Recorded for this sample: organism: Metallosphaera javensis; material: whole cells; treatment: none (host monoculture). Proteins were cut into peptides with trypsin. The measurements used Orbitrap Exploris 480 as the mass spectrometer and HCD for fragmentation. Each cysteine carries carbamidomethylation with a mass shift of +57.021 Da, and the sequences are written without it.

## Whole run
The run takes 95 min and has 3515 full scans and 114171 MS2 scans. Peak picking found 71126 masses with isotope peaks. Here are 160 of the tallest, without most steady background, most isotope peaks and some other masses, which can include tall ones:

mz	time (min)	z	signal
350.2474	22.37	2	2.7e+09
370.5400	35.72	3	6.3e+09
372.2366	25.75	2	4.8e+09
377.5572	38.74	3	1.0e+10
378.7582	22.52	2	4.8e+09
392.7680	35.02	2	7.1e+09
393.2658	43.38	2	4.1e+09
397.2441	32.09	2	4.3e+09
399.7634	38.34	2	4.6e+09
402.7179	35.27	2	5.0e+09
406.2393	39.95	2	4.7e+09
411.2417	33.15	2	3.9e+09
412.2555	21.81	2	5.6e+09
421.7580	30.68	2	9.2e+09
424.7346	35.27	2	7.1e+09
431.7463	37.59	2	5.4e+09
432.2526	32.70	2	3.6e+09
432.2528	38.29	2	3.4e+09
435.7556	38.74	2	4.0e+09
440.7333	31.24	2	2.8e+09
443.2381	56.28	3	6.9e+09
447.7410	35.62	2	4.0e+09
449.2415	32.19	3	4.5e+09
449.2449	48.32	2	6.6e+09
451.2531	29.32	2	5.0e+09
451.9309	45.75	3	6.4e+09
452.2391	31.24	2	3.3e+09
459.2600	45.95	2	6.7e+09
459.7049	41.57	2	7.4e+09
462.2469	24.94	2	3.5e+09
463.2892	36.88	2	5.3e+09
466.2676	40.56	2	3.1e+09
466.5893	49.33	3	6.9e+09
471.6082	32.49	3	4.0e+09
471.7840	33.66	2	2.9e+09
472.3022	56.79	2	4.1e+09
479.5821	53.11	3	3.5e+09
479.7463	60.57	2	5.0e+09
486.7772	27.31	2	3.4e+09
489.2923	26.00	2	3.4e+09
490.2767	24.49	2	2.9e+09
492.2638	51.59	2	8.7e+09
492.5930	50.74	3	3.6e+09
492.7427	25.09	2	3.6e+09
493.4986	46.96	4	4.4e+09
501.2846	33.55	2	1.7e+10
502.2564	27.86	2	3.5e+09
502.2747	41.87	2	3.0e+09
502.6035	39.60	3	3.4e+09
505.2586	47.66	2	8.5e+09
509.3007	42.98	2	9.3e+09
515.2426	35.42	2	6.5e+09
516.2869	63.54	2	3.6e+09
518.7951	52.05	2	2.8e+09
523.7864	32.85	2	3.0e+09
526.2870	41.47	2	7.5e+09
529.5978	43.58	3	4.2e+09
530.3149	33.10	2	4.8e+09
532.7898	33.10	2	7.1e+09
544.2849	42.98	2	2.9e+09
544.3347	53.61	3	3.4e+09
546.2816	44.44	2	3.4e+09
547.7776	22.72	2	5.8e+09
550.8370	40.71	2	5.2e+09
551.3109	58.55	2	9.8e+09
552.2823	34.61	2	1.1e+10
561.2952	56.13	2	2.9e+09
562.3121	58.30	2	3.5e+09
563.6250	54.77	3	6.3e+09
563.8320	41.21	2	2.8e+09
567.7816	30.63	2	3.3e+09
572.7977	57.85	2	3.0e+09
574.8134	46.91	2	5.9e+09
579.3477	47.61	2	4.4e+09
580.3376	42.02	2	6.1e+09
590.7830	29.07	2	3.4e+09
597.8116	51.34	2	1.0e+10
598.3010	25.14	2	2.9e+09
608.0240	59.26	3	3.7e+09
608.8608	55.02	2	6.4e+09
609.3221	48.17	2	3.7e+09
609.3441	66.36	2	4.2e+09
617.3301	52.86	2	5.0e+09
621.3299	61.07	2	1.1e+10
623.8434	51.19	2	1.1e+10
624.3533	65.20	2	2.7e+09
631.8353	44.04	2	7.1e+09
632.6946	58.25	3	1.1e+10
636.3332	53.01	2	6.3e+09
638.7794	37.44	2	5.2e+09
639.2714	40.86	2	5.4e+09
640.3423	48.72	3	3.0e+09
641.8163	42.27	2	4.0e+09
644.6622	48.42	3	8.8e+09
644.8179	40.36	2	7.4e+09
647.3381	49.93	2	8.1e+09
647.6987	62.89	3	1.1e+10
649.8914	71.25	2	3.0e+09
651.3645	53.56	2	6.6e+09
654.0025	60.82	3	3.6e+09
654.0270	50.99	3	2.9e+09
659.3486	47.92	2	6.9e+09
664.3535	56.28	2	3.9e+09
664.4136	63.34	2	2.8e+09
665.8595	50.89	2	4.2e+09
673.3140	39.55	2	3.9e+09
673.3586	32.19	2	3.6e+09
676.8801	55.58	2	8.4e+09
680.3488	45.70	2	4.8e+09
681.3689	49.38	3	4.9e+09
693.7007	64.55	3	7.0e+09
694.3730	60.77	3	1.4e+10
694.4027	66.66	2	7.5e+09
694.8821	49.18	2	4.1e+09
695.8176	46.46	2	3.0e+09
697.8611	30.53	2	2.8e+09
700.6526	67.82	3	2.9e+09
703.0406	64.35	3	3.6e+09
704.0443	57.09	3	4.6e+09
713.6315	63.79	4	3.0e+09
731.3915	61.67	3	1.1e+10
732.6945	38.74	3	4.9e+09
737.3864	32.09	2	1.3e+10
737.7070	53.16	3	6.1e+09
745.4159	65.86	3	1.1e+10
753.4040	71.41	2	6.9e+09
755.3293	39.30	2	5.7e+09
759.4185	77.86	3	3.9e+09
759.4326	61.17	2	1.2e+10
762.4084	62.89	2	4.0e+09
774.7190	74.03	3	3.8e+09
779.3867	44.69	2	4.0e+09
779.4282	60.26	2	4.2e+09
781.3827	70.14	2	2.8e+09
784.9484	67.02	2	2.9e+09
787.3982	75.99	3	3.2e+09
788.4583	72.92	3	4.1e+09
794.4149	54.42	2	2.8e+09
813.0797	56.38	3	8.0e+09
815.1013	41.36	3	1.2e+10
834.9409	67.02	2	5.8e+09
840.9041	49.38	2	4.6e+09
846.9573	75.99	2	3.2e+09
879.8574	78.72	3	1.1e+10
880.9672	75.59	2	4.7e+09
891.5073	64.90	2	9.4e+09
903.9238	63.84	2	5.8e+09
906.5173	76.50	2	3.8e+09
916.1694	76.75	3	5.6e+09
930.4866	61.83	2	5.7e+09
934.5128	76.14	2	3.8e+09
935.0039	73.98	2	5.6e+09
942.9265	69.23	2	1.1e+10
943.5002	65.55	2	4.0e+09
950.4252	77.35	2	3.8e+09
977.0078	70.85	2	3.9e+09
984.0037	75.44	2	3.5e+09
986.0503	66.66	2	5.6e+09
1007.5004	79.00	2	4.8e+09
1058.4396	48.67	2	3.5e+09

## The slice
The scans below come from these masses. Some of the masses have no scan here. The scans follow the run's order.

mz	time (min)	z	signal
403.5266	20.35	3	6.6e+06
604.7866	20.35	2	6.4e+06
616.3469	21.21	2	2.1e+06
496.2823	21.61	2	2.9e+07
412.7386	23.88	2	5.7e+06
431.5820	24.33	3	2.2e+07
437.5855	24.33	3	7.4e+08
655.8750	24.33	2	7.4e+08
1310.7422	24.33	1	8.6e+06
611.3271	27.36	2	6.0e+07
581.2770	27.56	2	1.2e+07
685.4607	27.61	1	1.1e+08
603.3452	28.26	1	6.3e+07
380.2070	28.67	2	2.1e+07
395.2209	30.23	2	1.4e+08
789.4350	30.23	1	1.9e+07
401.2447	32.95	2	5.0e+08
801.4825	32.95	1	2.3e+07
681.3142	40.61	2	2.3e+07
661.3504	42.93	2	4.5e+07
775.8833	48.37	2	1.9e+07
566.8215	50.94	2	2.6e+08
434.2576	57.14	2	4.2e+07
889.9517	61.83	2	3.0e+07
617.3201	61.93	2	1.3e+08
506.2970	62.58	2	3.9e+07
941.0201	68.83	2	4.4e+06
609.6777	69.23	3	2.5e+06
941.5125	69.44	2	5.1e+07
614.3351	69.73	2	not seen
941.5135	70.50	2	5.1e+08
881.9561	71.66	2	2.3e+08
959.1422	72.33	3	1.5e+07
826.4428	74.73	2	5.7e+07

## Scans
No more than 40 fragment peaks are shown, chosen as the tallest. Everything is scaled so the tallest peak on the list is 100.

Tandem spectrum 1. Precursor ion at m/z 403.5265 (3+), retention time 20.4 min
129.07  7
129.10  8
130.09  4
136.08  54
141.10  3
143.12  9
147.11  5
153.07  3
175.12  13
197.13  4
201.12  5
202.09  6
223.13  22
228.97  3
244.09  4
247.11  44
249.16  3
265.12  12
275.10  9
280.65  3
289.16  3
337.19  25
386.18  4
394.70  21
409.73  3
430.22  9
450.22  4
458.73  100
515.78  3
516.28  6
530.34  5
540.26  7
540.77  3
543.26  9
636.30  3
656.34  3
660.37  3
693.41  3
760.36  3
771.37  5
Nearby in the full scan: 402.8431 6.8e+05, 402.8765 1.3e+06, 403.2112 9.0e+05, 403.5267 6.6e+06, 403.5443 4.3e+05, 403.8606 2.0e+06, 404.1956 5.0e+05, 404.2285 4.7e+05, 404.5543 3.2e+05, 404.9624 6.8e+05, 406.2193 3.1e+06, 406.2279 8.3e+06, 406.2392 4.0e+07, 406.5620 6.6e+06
Peak labels: none made
Interpretation: unidentified

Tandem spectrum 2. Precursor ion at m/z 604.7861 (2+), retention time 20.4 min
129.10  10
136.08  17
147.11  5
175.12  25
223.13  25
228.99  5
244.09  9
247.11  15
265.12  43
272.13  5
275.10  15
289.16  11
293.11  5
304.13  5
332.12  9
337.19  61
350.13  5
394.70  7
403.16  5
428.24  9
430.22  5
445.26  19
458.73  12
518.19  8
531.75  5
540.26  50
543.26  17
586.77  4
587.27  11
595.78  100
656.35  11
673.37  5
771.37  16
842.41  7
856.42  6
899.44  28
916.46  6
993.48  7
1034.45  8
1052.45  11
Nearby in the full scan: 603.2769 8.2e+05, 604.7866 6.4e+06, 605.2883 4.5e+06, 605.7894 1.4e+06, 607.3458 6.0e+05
Peak labels: none made
Interpretation: unidentified

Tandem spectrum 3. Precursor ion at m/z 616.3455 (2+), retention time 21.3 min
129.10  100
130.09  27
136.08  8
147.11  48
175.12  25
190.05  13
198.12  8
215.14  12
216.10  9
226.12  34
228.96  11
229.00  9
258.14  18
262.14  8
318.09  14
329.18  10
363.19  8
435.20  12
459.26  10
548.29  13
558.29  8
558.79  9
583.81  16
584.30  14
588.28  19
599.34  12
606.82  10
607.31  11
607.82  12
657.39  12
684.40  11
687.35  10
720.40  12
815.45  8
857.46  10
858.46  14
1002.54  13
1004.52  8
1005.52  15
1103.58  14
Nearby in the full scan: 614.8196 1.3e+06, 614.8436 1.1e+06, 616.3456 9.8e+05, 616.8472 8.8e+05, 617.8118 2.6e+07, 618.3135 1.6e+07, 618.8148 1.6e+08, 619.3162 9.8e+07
Peak labels:
mz,ion
129.10,y1-H2O
130.09,y1-NH3
147.11,y1
258.14,y2-NH3
435.20,y3
548.29,y4
684.40,b7
857.46,y7-NH3
1002.54,y9
1103.58,y10
Interpretation: KTGANVIICQK 99%

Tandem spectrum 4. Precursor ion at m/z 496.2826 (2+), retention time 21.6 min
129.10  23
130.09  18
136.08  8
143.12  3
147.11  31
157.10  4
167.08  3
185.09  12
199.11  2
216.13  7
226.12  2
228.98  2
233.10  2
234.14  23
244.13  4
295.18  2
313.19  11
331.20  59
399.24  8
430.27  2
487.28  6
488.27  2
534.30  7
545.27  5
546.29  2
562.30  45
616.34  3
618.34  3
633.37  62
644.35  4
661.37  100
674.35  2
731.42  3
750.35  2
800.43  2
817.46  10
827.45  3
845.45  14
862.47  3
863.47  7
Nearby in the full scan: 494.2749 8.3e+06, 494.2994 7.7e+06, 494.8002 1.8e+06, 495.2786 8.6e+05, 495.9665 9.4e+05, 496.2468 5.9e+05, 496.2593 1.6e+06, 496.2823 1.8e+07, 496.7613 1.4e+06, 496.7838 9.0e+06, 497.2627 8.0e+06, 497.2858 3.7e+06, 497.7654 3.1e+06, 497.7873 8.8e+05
Peak labels:
mz,ion
129.10,y1-H2O
130.09,y1-NH3
136.08,immonium Y
147.11,y1
157.10,int(PS-CO)
167.08,int(PS-H2O)
185.09,int(PS)
216.13,y2-H2O
234.14,y2
313.19,y3-H2O
331.20,y3
399.24,b3
430.27,y4
487.28,precursor-H2O++
534.30,a4
545.27,b4-NH3
562.30,b4
633.37,a5
644.35,b5-NH3
661.37,b5
817.46,a7
845.45,b7
Interpretation: REIYVPSK 99%

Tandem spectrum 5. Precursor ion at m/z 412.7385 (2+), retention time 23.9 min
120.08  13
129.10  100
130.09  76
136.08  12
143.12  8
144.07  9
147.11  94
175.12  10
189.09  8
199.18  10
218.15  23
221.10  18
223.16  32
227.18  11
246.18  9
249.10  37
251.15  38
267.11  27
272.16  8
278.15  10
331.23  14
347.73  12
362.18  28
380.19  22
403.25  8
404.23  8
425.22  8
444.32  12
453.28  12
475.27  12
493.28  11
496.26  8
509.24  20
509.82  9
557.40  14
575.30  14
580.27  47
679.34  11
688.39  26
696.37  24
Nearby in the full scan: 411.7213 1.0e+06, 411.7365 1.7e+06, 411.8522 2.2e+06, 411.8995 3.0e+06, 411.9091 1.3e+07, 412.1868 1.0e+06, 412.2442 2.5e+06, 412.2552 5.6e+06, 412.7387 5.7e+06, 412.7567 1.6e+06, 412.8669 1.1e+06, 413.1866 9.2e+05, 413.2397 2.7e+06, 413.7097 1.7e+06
Peak labels:
mz,ion
120.08,immonium F
129.10,y1-H2O
130.09,y1-NH3
147.11,y1
272.16,int(SLA)
278.15,y2
404.23,precursor-NH3++
425.22,y3
496.26,y4
696.37,y6
Interpretation: KSLAFMK 99%
Probably co-isolated: EHIILAK/2 at m/z 412.26, with y2 218.15, b2 267.11, y3 331.23, b3 380.19, y4 444.32, b4 493.28, y5 557.40

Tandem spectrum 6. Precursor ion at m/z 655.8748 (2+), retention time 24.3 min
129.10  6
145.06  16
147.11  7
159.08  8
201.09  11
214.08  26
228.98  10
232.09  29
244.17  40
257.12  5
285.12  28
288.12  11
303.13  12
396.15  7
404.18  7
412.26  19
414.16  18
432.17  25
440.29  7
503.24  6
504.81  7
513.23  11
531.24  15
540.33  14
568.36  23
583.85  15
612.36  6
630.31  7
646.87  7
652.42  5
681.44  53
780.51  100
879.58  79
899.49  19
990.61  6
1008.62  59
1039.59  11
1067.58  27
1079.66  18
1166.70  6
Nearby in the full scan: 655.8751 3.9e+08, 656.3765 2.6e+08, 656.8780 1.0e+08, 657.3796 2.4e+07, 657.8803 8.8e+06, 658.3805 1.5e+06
Peak labels:
mz,ion
129.10,y1-H2O
145.06,b2
147.11,y1
159.08,int(SA)
201.09,int(AE)
214.08,b3-H2O
232.09,b3
244.17,y2
285.12,b4-H2O
288.12,int(SAE)
303.13,b4
404.18,a5
412.26,y4
414.16,b5-H2O
432.17,b5
440.29,y8++
503.24,a6
504.81,y9++
513.23,b6-H2O
531.24,b6
540.33,y10++
568.36,y5
583.85,y11++
612.36,y12++
630.31,b7
646.87,precursor-H2O++
681.44,y6
780.51,y7
879.58,y8
899.49,b9
990.61,y9-H2O
1008.62,y9
1039.59,a11
1067.58,b11
1079.66,y10
1166.70,y11
Interpretation: SGSAEVVLRPAPK 99%

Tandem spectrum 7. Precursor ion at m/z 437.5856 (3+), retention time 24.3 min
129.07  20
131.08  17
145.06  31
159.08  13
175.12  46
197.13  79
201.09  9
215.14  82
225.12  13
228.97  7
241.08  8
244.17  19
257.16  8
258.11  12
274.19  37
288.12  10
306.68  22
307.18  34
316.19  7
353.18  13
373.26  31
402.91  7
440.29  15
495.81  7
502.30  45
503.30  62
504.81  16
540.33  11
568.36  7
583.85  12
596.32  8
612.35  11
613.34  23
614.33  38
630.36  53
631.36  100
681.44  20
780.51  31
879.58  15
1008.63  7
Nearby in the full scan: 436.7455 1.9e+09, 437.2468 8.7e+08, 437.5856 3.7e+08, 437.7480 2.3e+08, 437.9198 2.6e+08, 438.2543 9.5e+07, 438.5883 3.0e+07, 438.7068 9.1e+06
Same neutral mass as scan 6, at another charge and at about the same time. Shared peaks include scan 6's y7, y8, y8++, y9, y9++, y10++, y11++ and y12++.
Peak labels:
mz,ion
145.06,b2
244.17,y2
288.12,int(SAE)
440.29,y8++
495.81,y9-H2O++
504.81,y9++
540.33,y10++
568.36,y5
583.85,y11++
612.35,y12++
681.44,y6
780.51,y7
879.58,y8
1008.63,y9
Interpretation: SGSAEVVLRPAPK 99%

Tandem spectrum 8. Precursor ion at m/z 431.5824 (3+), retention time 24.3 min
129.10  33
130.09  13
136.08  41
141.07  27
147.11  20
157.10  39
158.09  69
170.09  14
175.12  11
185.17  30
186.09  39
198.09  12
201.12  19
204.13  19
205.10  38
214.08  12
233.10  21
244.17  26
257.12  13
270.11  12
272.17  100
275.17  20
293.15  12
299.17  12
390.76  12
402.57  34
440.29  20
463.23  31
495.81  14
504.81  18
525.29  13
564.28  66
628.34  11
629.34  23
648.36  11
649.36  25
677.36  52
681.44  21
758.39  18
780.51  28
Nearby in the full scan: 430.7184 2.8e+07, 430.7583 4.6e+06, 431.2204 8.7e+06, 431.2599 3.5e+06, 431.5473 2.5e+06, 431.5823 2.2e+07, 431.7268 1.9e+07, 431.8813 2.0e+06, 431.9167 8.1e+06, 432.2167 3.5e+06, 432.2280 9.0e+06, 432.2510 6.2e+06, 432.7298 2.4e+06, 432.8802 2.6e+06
Peak labels:
mz,ion
129.10,y1-H2O
130.09,y1-NH3
147.11,y1
186.09,a3
214.08,b3
244.17,y2
390.76,y7++
440.29,y8++
495.81,y9-H2O++
504.81,y9++
525.29,b11++
681.44,y6
780.51,y7
Interpretation: S(-h2o)GSAEVVLRPAPK 30%; alternatively SGS(-h2o)AEVVLRPAPK 30%; alternatively SGSAE(-h2o)VVLRPAPK 25%

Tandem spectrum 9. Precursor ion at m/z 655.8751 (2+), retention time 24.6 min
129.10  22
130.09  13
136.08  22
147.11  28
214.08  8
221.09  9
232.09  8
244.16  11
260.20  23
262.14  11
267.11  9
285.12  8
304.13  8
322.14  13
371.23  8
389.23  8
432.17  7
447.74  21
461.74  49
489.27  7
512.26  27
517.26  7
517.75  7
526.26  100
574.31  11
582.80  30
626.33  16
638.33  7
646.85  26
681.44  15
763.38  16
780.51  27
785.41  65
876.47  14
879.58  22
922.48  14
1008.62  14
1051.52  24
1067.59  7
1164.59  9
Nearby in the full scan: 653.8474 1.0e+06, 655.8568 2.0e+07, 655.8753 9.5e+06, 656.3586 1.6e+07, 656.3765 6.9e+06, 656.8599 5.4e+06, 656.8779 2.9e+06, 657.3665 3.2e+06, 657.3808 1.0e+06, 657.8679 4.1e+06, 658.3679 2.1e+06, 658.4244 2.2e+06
Same precursor as scan 6 and at about the same time. Recurring here: scan 6's b5, b11, y1, y2, y6, y7, y8 and y9.
Peak labels:
mz,ion
129.10,y1-H2O
130.09,y1-NH3
147.11,y1
214.08,b3-H2O
232.09,b3
244.16,y2
285.12,b4-H2O
432.17,b5
574.31,b12-NH3++
681.44,y6
780.51,y7
879.58,y8
1008.62,y9
1067.59,b11
Interpretation: SGSAEVVLRPAPK 99%

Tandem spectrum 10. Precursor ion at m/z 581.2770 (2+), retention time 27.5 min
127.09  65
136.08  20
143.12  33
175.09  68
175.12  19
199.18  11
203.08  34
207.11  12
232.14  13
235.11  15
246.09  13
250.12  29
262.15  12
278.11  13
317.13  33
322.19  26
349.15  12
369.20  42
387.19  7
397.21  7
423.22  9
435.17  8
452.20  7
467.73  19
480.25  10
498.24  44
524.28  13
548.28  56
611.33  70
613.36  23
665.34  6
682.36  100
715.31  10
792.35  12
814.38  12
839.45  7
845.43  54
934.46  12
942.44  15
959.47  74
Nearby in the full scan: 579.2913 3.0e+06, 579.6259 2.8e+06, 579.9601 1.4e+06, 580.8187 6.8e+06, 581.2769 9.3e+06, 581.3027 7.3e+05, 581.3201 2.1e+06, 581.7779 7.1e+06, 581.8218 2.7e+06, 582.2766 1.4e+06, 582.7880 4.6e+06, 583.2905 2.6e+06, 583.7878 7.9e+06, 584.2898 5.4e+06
Peak labels:
mz,ion
136.08,immonium Y
175.09,a2
175.12,y1
203.08,b2
207.11,int(YA-CO)
232.14,y2
235.11,int(YA)
246.09,int(MN)
250.12,int(NY-CO)
278.11,int(NY)
317.13,b3
349.15,int(NYA)
369.20,y3
423.22,y7++
498.24,y4
611.33,y5
665.34,y6-NH3
682.36,y6
845.43,y7
942.44,y8-NH3
959.47,y8
Interpretation: AMNYAIEHGR 99%

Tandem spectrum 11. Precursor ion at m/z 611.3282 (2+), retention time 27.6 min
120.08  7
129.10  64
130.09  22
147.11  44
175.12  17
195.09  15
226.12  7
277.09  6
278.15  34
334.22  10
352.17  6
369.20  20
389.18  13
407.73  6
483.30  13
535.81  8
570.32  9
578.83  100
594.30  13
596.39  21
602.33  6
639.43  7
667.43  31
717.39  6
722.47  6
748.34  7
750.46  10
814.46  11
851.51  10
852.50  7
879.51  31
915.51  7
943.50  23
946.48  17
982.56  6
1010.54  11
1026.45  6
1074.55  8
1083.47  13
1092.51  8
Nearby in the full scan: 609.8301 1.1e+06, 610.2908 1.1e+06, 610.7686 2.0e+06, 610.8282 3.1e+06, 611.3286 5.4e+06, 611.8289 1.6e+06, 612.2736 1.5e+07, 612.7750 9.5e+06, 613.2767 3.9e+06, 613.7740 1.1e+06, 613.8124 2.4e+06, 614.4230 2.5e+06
Peak labels:
mz,ion
129.10,y1-H2O
130.09,y1-NH3
147.11,y1
278.15,y2
334.22,b7++
389.18,y3-H2O
407.73,b8++
483.30,b5
578.83,precursor-CH4SO++
596.39,b6
639.43,a7
667.43,b7
750.46,b8-CH4SO
814.46,b8
915.51,a9
943.50,b9
1010.54,b10-CH4SO
1074.55,b10
Interpretation: RVAGVLAM(ox)EMK isolated at M+1 85%

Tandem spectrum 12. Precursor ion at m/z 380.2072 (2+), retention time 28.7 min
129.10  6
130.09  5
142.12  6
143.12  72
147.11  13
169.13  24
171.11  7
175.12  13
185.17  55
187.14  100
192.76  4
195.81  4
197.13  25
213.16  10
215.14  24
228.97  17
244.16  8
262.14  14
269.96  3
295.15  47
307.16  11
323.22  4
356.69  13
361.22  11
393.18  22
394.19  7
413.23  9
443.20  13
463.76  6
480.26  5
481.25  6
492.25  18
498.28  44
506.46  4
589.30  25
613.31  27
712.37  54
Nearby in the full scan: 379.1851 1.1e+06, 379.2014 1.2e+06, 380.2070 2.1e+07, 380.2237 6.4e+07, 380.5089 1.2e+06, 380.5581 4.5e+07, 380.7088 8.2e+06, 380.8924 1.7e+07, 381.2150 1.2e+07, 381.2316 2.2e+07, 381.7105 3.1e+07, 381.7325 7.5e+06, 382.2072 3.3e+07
Peak labels:
mz,ion
129.10,y1-H2O
130.09,y1-NH3
143.12,a2
147.11,y1
169.13,int(PV-CO)
171.11,b2
197.13,int(PV)
262.14,y2
295.15,y5++
393.18,y3
443.20,int(PVMD)
492.25,y4
498.28,b5
589.30,y5
613.31,b6
Interpretation: GIPVMDK 80%

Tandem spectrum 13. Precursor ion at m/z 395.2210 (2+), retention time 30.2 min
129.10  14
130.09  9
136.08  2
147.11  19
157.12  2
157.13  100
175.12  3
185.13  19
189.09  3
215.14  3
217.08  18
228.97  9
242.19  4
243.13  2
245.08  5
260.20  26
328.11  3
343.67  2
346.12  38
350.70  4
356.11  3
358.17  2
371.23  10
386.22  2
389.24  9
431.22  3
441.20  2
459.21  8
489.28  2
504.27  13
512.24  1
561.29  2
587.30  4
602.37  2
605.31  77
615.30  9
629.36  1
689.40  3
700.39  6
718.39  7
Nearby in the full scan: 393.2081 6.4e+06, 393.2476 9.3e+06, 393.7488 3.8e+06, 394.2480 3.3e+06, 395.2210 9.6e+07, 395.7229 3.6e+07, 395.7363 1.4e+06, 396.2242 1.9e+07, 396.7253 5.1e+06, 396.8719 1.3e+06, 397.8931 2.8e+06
Peak labels:
mz,ion
129.10,y1-H2O
130.09,y1-NH3
147.11,y1
157.13,a2
185.13,b2
189.09,int(TD-CO)
215.14,int(IT)
217.08,int(TD)
242.19,y2-H2O
243.13,int(EL)
245.08,int(DE)
260.20,y2
328.11,int(TDE-H2O)
346.12,int(TDE)
350.70,y6-H2O++
371.23,y3-H2O
386.22,precursor-H2O++
389.24,y3
459.21,int(ITDE)
504.27,y4
512.24,b5-H2O
587.30,y5-H2O
605.31,y5
700.39,y6-H2O
718.39,y6
Interpretation: AITDELK 98%

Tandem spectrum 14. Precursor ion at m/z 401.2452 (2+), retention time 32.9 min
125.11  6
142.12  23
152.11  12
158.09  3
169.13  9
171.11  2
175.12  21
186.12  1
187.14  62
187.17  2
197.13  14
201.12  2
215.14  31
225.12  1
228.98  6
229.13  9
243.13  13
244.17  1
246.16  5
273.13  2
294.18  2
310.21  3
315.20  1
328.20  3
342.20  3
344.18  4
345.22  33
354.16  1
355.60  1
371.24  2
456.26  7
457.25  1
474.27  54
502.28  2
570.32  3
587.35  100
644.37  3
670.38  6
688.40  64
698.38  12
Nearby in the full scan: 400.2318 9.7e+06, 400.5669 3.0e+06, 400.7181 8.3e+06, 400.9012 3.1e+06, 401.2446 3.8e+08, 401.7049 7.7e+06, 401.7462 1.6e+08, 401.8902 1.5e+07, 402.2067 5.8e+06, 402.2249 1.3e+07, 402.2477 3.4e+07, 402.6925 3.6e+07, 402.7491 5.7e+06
Peak labels:
mz,ion
158.09,y1-NH3
171.11,int(VA)
175.12,y1
187.14,a2
197.13,b2-H2O
215.14,b2
225.12,int(LE-H2O)
229.13,y2-NH3
243.13,int(LE)
246.16,y2
294.18,y5++
310.21,b3-H2O
328.20,y3-NH3
342.20,int(LEV)
344.18,int(TLE)
345.22,y3
456.26,y4-H2O
474.27,y4
570.32,y5-NH3
587.35,y5
670.38,y6-H2O
688.40,y6
Interpretation: LTLEVAR 95%

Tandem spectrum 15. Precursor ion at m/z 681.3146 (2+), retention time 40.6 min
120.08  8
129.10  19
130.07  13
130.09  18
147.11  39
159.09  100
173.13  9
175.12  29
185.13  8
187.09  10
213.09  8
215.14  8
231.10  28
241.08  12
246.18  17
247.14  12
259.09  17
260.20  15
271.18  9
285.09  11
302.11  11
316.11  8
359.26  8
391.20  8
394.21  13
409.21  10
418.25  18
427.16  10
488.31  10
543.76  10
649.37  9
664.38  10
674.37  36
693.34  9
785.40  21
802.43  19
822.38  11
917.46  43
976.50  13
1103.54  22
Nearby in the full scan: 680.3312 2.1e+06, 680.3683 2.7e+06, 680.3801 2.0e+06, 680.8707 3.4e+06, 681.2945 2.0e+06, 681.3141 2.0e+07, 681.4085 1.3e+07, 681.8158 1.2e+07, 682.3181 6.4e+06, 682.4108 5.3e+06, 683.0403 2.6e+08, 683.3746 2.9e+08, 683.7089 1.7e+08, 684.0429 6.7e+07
Peak labels:
mz,ion
129.10,y1-H2O
130.09,y1-NH3
147.11,y1
159.09,immonium W
231.10,a2
241.08,b2-H2O
246.18,y2
259.09,b2
302.11,int(WD)
316.11,int(GEE)
359.26,y3
488.31,y4
543.76,y9-NH3++
674.37,y6
785.40,y7-NH3
802.43,y7
917.46,y8
1103.54,y9
Interpretation: EEWDQGEEIVK 99%

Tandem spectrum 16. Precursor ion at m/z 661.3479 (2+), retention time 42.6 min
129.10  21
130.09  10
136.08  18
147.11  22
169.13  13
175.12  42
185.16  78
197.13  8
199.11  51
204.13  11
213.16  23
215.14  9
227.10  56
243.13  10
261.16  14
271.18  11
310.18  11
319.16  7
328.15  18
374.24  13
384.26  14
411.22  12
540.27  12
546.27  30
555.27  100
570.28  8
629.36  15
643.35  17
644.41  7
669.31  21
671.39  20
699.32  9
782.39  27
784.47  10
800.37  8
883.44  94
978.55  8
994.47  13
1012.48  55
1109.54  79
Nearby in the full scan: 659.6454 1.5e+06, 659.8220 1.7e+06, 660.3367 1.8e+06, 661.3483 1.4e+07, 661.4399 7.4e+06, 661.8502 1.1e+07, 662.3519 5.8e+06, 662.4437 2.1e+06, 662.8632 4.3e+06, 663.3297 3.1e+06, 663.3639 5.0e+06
Peak labels:
mz,ion
129.10,y1-H2O
130.09,y1-NH3
136.08,immonium Y
147.11,y1
185.16,a2
197.13,int(TL-H2O)
199.11,int(PE-CO)
213.16,b2
215.14,int(TL)
227.10,int(PE)
243.13,int(LE)
310.18,y2
328.15,int(PET)
411.22,y3
540.27,y4
546.27,y9-H2O++
555.27,y9++
570.28,int(PETLE)
669.31,y5
699.32,int(PETLEE)
782.39,y6
883.44,y7
994.47,y8-H2O
1012.48,y8
1109.54,y9
Interpretation: VLPETLEETYK 99%

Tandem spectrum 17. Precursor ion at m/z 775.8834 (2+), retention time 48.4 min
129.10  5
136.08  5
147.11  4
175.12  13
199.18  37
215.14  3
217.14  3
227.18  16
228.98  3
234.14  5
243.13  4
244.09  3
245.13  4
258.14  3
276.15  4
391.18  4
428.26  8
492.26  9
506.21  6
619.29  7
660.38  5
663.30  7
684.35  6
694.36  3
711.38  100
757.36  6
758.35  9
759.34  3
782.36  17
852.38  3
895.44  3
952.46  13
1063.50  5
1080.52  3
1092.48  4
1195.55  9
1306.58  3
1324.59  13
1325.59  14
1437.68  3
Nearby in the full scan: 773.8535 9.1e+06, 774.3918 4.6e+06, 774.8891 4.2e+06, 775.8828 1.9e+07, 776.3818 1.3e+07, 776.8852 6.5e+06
Peak labels:
mz,ion
129.10,y1-H2O
136.08,immonium Y
147.11,y1
199.18,a2
215.14,int(LE-CO)
227.18,b2
243.13,int(LE)
244.09,int(DQ)
258.14,y2-H2O
276.15,y2
391.18,y3
506.21,y4
619.29,y5
782.36,y6
895.44,y7
952.46,y8
1063.50,y9-NH3
1080.52,y9
1195.55,y10
1306.58,y11-H2O
1324.59,y11
1325.59,y11 isotope
1437.68,y12
Interpretation: ILEDQGIYLDDEK 99%

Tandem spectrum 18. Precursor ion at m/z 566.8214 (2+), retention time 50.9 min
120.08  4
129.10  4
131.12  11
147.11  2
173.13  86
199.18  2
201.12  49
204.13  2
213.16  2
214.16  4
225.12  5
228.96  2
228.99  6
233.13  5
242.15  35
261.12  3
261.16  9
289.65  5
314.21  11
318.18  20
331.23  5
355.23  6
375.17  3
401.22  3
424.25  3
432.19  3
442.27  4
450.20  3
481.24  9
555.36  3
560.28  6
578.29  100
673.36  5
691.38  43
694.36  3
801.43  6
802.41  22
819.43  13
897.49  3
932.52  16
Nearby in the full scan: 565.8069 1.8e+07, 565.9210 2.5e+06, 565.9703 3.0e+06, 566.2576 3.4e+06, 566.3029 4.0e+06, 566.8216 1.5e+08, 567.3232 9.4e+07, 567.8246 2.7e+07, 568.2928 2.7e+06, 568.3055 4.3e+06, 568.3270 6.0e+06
Peak labels:
mz,ion
129.10,y1-H2O
147.11,y1
173.13,a2
201.12,b2
204.13,y2
214.16,int(LQ-CO)
233.13,int(PY-CO)
242.15,int(LQ)
261.12,int(PY)
261.16,y3
289.65,y6++
314.21,b3
318.18,y4
355.23,int(LLQ)
375.17,int(PYGG)
424.25,b4-H2O
442.27,b4
481.24,y5
555.36,b5
578.29,y6
691.38,y7
802.41,y8-NH3
819.43,y8
932.52,y9
Interpretation: SLLQLPYGGGK 99%

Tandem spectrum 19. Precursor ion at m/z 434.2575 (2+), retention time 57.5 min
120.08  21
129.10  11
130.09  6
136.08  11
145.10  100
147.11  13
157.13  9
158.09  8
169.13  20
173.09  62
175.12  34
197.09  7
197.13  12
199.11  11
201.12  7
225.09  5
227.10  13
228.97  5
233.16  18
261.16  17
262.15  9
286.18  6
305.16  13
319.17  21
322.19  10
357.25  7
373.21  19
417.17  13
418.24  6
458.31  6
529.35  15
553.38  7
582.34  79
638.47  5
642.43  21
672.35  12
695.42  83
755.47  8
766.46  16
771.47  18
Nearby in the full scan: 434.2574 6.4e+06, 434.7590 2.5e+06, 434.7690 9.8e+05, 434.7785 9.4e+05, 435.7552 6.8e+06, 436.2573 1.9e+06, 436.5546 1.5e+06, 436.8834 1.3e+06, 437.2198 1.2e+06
Peak labels:
mz,ion
120.08,immonium F
145.10,a2
158.09,y1-NH3
173.09,b2
175.12,y1
233.16,int(LF-CO)
261.16,int(LF)
286.18,b3
305.16,y2-NH3
322.19,y2
418.24,y3-NH3
582.34,y4
695.42,y5
766.46,y6
Interpretation: TALFLFR 99%

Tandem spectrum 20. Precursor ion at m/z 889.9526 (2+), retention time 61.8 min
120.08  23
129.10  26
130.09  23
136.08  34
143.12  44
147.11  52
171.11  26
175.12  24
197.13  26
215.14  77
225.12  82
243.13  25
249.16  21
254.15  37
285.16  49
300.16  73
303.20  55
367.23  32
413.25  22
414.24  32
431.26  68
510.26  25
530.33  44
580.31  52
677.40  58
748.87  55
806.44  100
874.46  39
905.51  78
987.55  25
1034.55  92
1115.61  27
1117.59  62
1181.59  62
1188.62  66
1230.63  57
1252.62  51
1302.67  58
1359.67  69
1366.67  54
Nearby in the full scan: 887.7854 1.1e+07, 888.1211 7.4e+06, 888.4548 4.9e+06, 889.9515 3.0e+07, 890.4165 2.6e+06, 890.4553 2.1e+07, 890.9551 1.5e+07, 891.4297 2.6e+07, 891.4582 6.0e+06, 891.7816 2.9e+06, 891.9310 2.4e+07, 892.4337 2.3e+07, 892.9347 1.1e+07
Peak labels:
mz,ion
120.08,immonium F
129.10,y1-H2O
130.09,y1-NH3
143.12,int(LG-CO)
147.11,y1
171.11,int(LG)
215.14,a2
225.12,b2-H2O
243.13,b2
285.16,int(GLN)
300.16,b3
303.20,y3
413.25,y4-H2O
414.24,y4-NH3
431.26,y4
510.26,b5-NH3
530.33,y5
580.31,b6-H2O
677.40,y6
806.44,y7
905.51,y8
1034.55,y9
1117.59,y10-CH4SO
1181.59,y10
1188.62,y11-CH4SO
1252.62,y11
1302.67,y12-CH4SO
1366.67,y12
Interpretation: ELGLNAM(ox)EVEFVQGVK 99%

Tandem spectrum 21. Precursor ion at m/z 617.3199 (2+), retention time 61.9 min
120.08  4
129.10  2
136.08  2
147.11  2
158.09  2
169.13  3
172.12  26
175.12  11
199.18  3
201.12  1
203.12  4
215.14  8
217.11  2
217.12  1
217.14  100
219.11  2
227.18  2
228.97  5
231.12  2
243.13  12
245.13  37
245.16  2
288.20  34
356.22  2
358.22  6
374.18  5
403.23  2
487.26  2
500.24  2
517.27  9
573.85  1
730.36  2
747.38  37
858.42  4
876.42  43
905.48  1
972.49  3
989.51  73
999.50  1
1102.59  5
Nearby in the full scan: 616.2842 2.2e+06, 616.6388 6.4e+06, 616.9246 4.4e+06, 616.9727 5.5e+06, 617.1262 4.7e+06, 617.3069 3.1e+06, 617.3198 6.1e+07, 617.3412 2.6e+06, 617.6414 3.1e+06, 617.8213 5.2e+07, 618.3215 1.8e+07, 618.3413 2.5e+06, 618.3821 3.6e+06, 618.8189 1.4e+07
Peak labels:
mz,ion
158.09,y1-NH3
175.12,y1
215.14,int(EI-CO)
217.14,a2
243.13,int(EI)
245.13,b2
288.20,y2
374.18,int(IME)
403.23,y3
487.26,int(IMEI)
500.24,y4-NH3
517.27,y4
972.49,y8-NH3
989.51,y8
1102.59,y9
Interpretation: MIMEIVNDLR 95%

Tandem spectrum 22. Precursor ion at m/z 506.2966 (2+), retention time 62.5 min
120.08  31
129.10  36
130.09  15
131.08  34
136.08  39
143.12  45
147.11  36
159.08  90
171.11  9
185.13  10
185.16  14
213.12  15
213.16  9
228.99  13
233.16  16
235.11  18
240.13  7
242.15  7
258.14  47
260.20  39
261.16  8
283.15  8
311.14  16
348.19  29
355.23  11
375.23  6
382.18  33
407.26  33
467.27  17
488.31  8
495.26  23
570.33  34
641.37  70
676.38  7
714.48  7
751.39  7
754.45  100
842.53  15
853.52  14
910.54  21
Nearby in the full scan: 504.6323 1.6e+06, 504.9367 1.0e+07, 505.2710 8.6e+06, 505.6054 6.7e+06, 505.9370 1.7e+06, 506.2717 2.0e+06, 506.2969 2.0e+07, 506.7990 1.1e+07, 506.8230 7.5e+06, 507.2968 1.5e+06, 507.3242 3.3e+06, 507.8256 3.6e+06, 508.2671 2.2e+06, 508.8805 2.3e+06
Peak labels:
mz,ion
120.08,immonium F
129.10,y1-H2O
130.09,y1-NH3
131.08,a2
136.08,immonium Y
147.11,y1
159.08,b2
185.13,int(LA)
185.16,int(VL-CO)
213.16,int(VL)
233.16,int(FL-CO)
235.11,int(AY)
240.13,b3-H2O
258.14,b3
260.20,y2
261.16,int(FL)
283.15,int(YF-CO)
311.14,int(YF)
348.19,int(LAY)
382.18,int(AYF)
407.26,y3
495.26,int(LAYF)
570.33,y4
641.37,y5
754.45,y6
853.52,y7
910.54,y8
Interpretation: TGVLAYFLK 99%

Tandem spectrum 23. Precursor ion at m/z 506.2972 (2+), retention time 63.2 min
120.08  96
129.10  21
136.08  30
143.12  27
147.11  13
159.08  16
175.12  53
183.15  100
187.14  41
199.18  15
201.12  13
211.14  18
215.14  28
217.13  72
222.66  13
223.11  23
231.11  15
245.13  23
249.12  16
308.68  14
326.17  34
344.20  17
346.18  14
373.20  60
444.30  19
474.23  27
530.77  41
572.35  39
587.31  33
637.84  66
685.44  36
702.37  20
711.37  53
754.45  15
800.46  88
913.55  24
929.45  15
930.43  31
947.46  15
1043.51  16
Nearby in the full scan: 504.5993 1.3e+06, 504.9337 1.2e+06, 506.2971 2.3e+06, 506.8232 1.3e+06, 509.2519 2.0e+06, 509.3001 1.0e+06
Same precursor as scan 22. Shared peaks include scan 22's b2, y1 and y6.
Peak labels:
mz,ion
120.08,immonium F
129.10,y1-H2O
136.08,immonium Y
147.11,y1
159.08,b2
587.31,b6-H2O
754.45,y6
Interpretation: TGVLAYFLK 70%

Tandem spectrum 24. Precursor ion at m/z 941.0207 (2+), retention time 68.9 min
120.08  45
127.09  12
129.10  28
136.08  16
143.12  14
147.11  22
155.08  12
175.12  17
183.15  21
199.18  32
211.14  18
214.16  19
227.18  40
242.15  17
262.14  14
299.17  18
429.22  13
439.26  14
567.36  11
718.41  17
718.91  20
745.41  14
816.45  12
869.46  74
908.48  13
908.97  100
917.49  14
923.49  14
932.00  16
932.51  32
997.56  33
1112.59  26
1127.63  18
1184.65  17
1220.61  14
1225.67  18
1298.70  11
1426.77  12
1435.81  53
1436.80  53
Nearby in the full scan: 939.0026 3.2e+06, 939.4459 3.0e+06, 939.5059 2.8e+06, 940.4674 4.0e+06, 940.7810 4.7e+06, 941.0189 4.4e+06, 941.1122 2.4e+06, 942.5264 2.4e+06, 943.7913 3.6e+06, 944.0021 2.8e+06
Peak labels:
mz,ion
129.10,y1-H2O
147.11,y1
199.18,a2
227.18,b2
745.41,y7
816.45,y8
917.49,y9
932.51,precursor-NH3++
1127.63,y11
1184.65,y12
1298.70,y13
1426.77,y15
Interpretation: LIVEGANGPLTADADAILK 99%

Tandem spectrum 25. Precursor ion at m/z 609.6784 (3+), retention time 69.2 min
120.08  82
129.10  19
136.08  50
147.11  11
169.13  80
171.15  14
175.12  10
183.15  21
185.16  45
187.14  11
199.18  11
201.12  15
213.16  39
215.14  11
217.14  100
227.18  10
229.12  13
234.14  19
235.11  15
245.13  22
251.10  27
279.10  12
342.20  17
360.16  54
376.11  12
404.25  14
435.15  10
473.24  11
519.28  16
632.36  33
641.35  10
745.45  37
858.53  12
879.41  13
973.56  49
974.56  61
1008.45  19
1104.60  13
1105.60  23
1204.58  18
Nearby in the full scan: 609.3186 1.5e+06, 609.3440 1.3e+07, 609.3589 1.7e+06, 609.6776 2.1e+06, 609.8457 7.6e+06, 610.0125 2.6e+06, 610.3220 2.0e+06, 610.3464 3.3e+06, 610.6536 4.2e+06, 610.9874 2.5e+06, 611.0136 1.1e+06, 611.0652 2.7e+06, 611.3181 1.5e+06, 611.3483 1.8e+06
Peak labels:
mz,ion
136.08,immonium Y
175.12,y1
185.16,a2
213.16,b2
1204.58,y10
Interpretation: VLLVVVDGLAYHLMER 60%
Probably co-isolated: IMDIIIDAVSK/2 at m/z 609.34, with y1 147.11, y2 234.14, b2 245.13, b3 360.16, y4 404.25, b4 473.24, y5 519.28, y6 632.36, y7 745.45, y8 858.53, y9 973.56, y10 1104.60

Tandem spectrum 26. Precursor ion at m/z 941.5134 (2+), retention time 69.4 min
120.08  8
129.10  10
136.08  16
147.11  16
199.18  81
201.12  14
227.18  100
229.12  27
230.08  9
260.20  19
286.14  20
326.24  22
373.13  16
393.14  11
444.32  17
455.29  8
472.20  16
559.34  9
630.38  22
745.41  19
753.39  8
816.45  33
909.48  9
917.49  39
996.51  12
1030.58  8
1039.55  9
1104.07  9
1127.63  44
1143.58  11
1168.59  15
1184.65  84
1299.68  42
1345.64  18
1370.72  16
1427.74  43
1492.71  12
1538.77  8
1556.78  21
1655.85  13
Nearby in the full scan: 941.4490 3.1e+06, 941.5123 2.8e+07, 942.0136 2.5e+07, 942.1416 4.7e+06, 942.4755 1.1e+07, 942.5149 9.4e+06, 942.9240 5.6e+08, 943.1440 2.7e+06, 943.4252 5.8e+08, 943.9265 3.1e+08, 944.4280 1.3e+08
Relative to scan 24, the neutral mass is about 0.99 Da heavier. The peaks in common include that scan's b2, y1, y7, y8, y9, y11 and y12. Shifted by that mass: that scan's y13 to 1299.68, y15 to 1427.74.
Peak labels:
mz,ion
129.10,y1-H2O
147.11,y1
199.18,a2
201.12,int(VE-CO)
227.18,b2
229.12,int(VE)
260.20,y2
286.14,int(VEG)
326.24,b3
373.13,int(EGAN(deam))
444.32,y4
455.29,b4
559.34,y5
630.38,y6
745.41,y7
816.45,y8
917.49,y9
1030.58,y10
1127.63,y11
1184.65,y12
1299.68,y13
1370.72,y14
1427.74,y15
1492.71,b16-NH3
1538.77,y16-H2O
1556.78,y16
1655.85,y17
Interpretation: LIVEGAN(deam)GPLTADADAILK 99%

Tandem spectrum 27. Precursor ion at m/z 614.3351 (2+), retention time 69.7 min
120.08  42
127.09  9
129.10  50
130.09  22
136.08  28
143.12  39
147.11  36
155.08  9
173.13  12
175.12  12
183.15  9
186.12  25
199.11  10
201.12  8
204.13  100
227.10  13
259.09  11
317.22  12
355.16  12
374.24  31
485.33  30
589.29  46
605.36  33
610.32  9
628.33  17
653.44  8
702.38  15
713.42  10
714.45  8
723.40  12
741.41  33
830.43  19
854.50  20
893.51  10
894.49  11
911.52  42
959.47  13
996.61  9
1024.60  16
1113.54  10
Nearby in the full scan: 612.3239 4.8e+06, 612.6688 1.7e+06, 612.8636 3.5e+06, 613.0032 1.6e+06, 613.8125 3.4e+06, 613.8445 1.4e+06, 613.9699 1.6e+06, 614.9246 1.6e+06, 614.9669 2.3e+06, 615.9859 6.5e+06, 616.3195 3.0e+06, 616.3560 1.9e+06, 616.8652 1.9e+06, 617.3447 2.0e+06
Peak labels:
mz,ion
120.08,immonium F
129.10,y1-H2O
130.09,y1-NH3
136.08,immonium Y
147.11,y1
Interpretation: ENYFLSILTK 60%

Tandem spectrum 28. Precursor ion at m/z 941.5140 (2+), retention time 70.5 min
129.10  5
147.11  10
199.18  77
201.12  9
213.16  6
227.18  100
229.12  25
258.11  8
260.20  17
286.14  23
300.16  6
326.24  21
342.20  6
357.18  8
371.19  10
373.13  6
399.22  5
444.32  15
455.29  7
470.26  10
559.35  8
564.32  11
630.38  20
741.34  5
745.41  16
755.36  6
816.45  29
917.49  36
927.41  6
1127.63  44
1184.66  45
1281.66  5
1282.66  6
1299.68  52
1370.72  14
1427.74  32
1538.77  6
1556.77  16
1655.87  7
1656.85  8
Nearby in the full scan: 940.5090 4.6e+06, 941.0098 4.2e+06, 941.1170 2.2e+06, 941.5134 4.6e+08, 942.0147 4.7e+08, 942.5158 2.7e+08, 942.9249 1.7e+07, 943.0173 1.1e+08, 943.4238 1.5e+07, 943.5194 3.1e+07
The same precursor as scan 26. Recurring here: that scan's y8, y9, y11, y12, y13, y14, y15 and y16.
Peak labels:
mz,ion
129.10,y1-H2O
147.11,y1
199.18,a2
201.12,int(VE-CO)
213.16,int(IV)
227.18,b2
229.12,int(VE)
258.11,int(EGA)
260.20,y2
286.14,int(VEG)
300.16,int(DAI)
326.24,b3
342.20,int(IVE)
357.18,int(VEGA)
373.13,int(EGAN(deam))
399.22,int(IVEG)
444.32,y4
455.29,b4
559.35,y5
564.32,y11++
630.38,y6
745.41,y7
816.45,y8
917.49,y9
1127.63,y11
1184.66,y12
1281.66,y13-H2O
1282.66,y13-NH3
1299.68,y13
1370.72,y14
1427.74,y15
1538.77,y16-H2O
1556.77,y16
Interpretation: LIVEGAN(deam)GPLTADADAILK 99%

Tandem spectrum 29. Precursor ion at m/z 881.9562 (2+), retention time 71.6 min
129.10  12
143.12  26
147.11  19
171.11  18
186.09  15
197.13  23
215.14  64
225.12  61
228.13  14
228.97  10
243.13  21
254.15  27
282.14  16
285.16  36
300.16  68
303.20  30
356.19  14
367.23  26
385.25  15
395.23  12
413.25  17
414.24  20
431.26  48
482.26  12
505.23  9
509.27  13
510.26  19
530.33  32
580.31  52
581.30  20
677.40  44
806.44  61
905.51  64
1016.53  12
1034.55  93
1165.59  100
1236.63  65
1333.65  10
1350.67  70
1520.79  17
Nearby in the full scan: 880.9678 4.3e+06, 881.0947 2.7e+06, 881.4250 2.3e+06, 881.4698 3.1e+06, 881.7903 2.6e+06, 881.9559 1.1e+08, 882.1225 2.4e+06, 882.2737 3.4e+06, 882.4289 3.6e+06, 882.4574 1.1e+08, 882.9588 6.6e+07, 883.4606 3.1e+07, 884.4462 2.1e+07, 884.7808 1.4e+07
Against scan 20, this peptide measures about 15.99 Da lighter. Recurring here: scan 20's y1, y3, y4, y5, y6, y7, y8 and y9. Moved by the same mass: scan 20's y10 to 1165.59, y11 to 1236.63, y12 to 1350.67.
Peak labels:
mz,ion
129.10,y1-H2O
143.12,int(LG-CO)
147.11,y1
171.11,int(LG)
186.09,int(NA)
215.14,a2
225.12,b2-H2O
228.13,int(LN)
243.13,b2
282.14,b3-H2O
285.16,int(GLN)
300.16,b3
303.20,y3
356.19,int(GLNA)
395.23,b4-H2O
413.25,y4-H2O
431.26,y4
505.23,int(EVEF)
509.27,b5-H2O
510.26,b5-NH3
530.33,y5
580.31,b6-H2O
677.40,y6
806.44,y7
905.51,y8
1016.53,y9-H2O
1034.55,y9
1165.59,y10
1236.63,y11
1333.65,y12-NH3
1350.67,y12
1520.79,y14
Interpretation: ELGLNAMEVEFVQGVK 99%

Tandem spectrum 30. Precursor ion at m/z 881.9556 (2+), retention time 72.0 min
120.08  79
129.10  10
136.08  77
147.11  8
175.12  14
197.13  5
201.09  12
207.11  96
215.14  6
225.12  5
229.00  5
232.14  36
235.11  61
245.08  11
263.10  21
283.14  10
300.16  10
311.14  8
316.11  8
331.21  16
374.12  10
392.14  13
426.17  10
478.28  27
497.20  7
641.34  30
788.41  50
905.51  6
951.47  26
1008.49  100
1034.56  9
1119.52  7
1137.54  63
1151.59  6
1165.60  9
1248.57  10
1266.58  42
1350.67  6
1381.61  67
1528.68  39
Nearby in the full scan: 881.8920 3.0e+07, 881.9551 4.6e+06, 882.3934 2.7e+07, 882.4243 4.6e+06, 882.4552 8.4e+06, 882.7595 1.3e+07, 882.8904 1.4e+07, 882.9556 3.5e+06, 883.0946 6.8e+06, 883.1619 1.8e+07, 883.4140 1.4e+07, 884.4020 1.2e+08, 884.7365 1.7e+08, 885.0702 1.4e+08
Same precursor as scan 29 and at about the same time. Shared peaks include scan 29's b3, y1, y8, y9, y10 and y12.
Peak labels:
mz,ion
120.08,immonium F
129.10,y1-H2O
147.11,y1
215.14,a2
225.12,b2-H2O
300.16,b3
905.51,y8
1034.56,y9
1165.60,y10
1350.67,y12
Interpretation: ELGLNAMEVEFVQGVK 90%
Probably co-isolated: AYFDEEGYFYFVGR/2 at m/z 881.89, with y1 175.12, y2 232.14, b2 235.11, y3 331.21, y4 478.28, b4 497.20, y5 641.34, y6 788.41, y7 951.47, y8 1008.49, y9 1137.54, y10 1266.58, y11 1381.61, y12 1528.68

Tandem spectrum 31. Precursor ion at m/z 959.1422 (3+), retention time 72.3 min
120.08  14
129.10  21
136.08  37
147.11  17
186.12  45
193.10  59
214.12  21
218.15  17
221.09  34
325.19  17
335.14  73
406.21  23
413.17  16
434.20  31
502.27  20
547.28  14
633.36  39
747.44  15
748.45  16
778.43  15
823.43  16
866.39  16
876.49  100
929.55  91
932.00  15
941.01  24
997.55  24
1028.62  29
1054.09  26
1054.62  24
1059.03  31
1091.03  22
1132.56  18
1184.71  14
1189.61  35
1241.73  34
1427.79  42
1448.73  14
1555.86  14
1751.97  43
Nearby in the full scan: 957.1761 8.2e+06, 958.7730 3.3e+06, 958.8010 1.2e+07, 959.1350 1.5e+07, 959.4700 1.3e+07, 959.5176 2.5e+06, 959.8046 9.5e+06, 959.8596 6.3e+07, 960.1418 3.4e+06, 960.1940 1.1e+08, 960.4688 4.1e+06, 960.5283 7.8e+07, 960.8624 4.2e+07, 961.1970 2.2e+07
Peak labels: none made
Interpretation: not identified

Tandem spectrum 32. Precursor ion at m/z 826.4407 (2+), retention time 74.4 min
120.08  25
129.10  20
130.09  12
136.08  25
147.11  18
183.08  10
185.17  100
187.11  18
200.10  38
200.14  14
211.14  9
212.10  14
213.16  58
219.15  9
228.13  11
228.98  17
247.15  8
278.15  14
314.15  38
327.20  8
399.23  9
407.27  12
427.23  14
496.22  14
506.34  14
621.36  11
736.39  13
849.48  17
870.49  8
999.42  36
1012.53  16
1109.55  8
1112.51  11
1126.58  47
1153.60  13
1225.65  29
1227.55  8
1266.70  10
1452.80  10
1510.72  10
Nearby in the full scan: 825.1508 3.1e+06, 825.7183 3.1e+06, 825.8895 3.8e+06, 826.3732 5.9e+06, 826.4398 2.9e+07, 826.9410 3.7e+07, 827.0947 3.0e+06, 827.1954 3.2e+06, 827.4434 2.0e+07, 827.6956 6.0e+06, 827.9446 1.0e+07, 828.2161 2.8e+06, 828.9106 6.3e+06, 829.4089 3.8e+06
Peak labels:
mz,ion
120.08,immonium F
129.10,y1-H2O
130.09,y1-NH3
136.08,immonium Y
147.11,y1
183.08,b2-NH3
200.10,b2
200.14,int(NL-CO)
219.15,int(VF-CO)
228.13,int(NL)
247.15,int(VF)
314.15,b3
327.20,int(NLV)
399.23,a4
427.23,b4
621.36,y5
736.39,y6
849.48,y7
1012.53,y8
1109.55,y9-NH3
1126.58,y9
1225.65,y10
Interpretation: AQNLVNYIDEVFVK 99%
Probably co-isolated: VIVFNLSGHGLLDLPNYESMMK/3 at m/z 826.42, with b2 213.16, y2 278.15, y4 496.22, y8 999.42, y9 1112.51, y13 1510.72

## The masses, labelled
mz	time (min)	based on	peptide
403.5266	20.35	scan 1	unknown
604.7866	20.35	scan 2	unknown
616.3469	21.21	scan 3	KTGANVIICQK
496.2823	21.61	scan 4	REIYVPSK
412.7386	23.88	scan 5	KSLAFMK
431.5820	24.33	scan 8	S(-h2o)GSAEVVLRPAPK (site uncertain)
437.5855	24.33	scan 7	SGSAEVVLRPAPK
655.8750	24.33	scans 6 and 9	SGSAEVVLRPAPK
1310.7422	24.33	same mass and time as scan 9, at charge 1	SGSAEVVLRPAPK
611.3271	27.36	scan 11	RVAGVLAM(ox)EMK isolated at M+1
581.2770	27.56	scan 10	AMNYAIEHGR
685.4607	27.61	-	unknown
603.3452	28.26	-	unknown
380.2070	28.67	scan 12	GIPVMDK (uncertain)
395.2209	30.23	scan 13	AITDELK
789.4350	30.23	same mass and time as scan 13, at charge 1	AITDELK
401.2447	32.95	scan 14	LTLEVAR
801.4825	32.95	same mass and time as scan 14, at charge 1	LTLEVAR
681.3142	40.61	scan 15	EEWDQGEEIVK
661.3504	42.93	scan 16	VLPETLEETYK
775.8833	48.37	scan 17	ILEDQGIYLDDEK
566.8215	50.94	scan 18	SLLQLPYGGGK
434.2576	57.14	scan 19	TALFLFR
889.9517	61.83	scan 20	ELGLNAM(ox)EVEFVQGVK
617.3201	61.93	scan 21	MIMEIVNDLR
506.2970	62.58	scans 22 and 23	TGVLAYFLK
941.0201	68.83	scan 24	LIVEGANGPLTADADAILK
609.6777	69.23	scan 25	VLLVVVDGLAYHLMER (uncertain)
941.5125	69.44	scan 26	LIVEGAN(deam)GPLTADADAILK
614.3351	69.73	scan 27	ENYFLSILTK (uncertain)
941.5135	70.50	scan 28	LIVEGAN(deam)GPLTADADAILK
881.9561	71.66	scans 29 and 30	ELGLNAMEVEFVQGVK
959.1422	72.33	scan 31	unknown
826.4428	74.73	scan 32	AQNLVNYIDEVFVK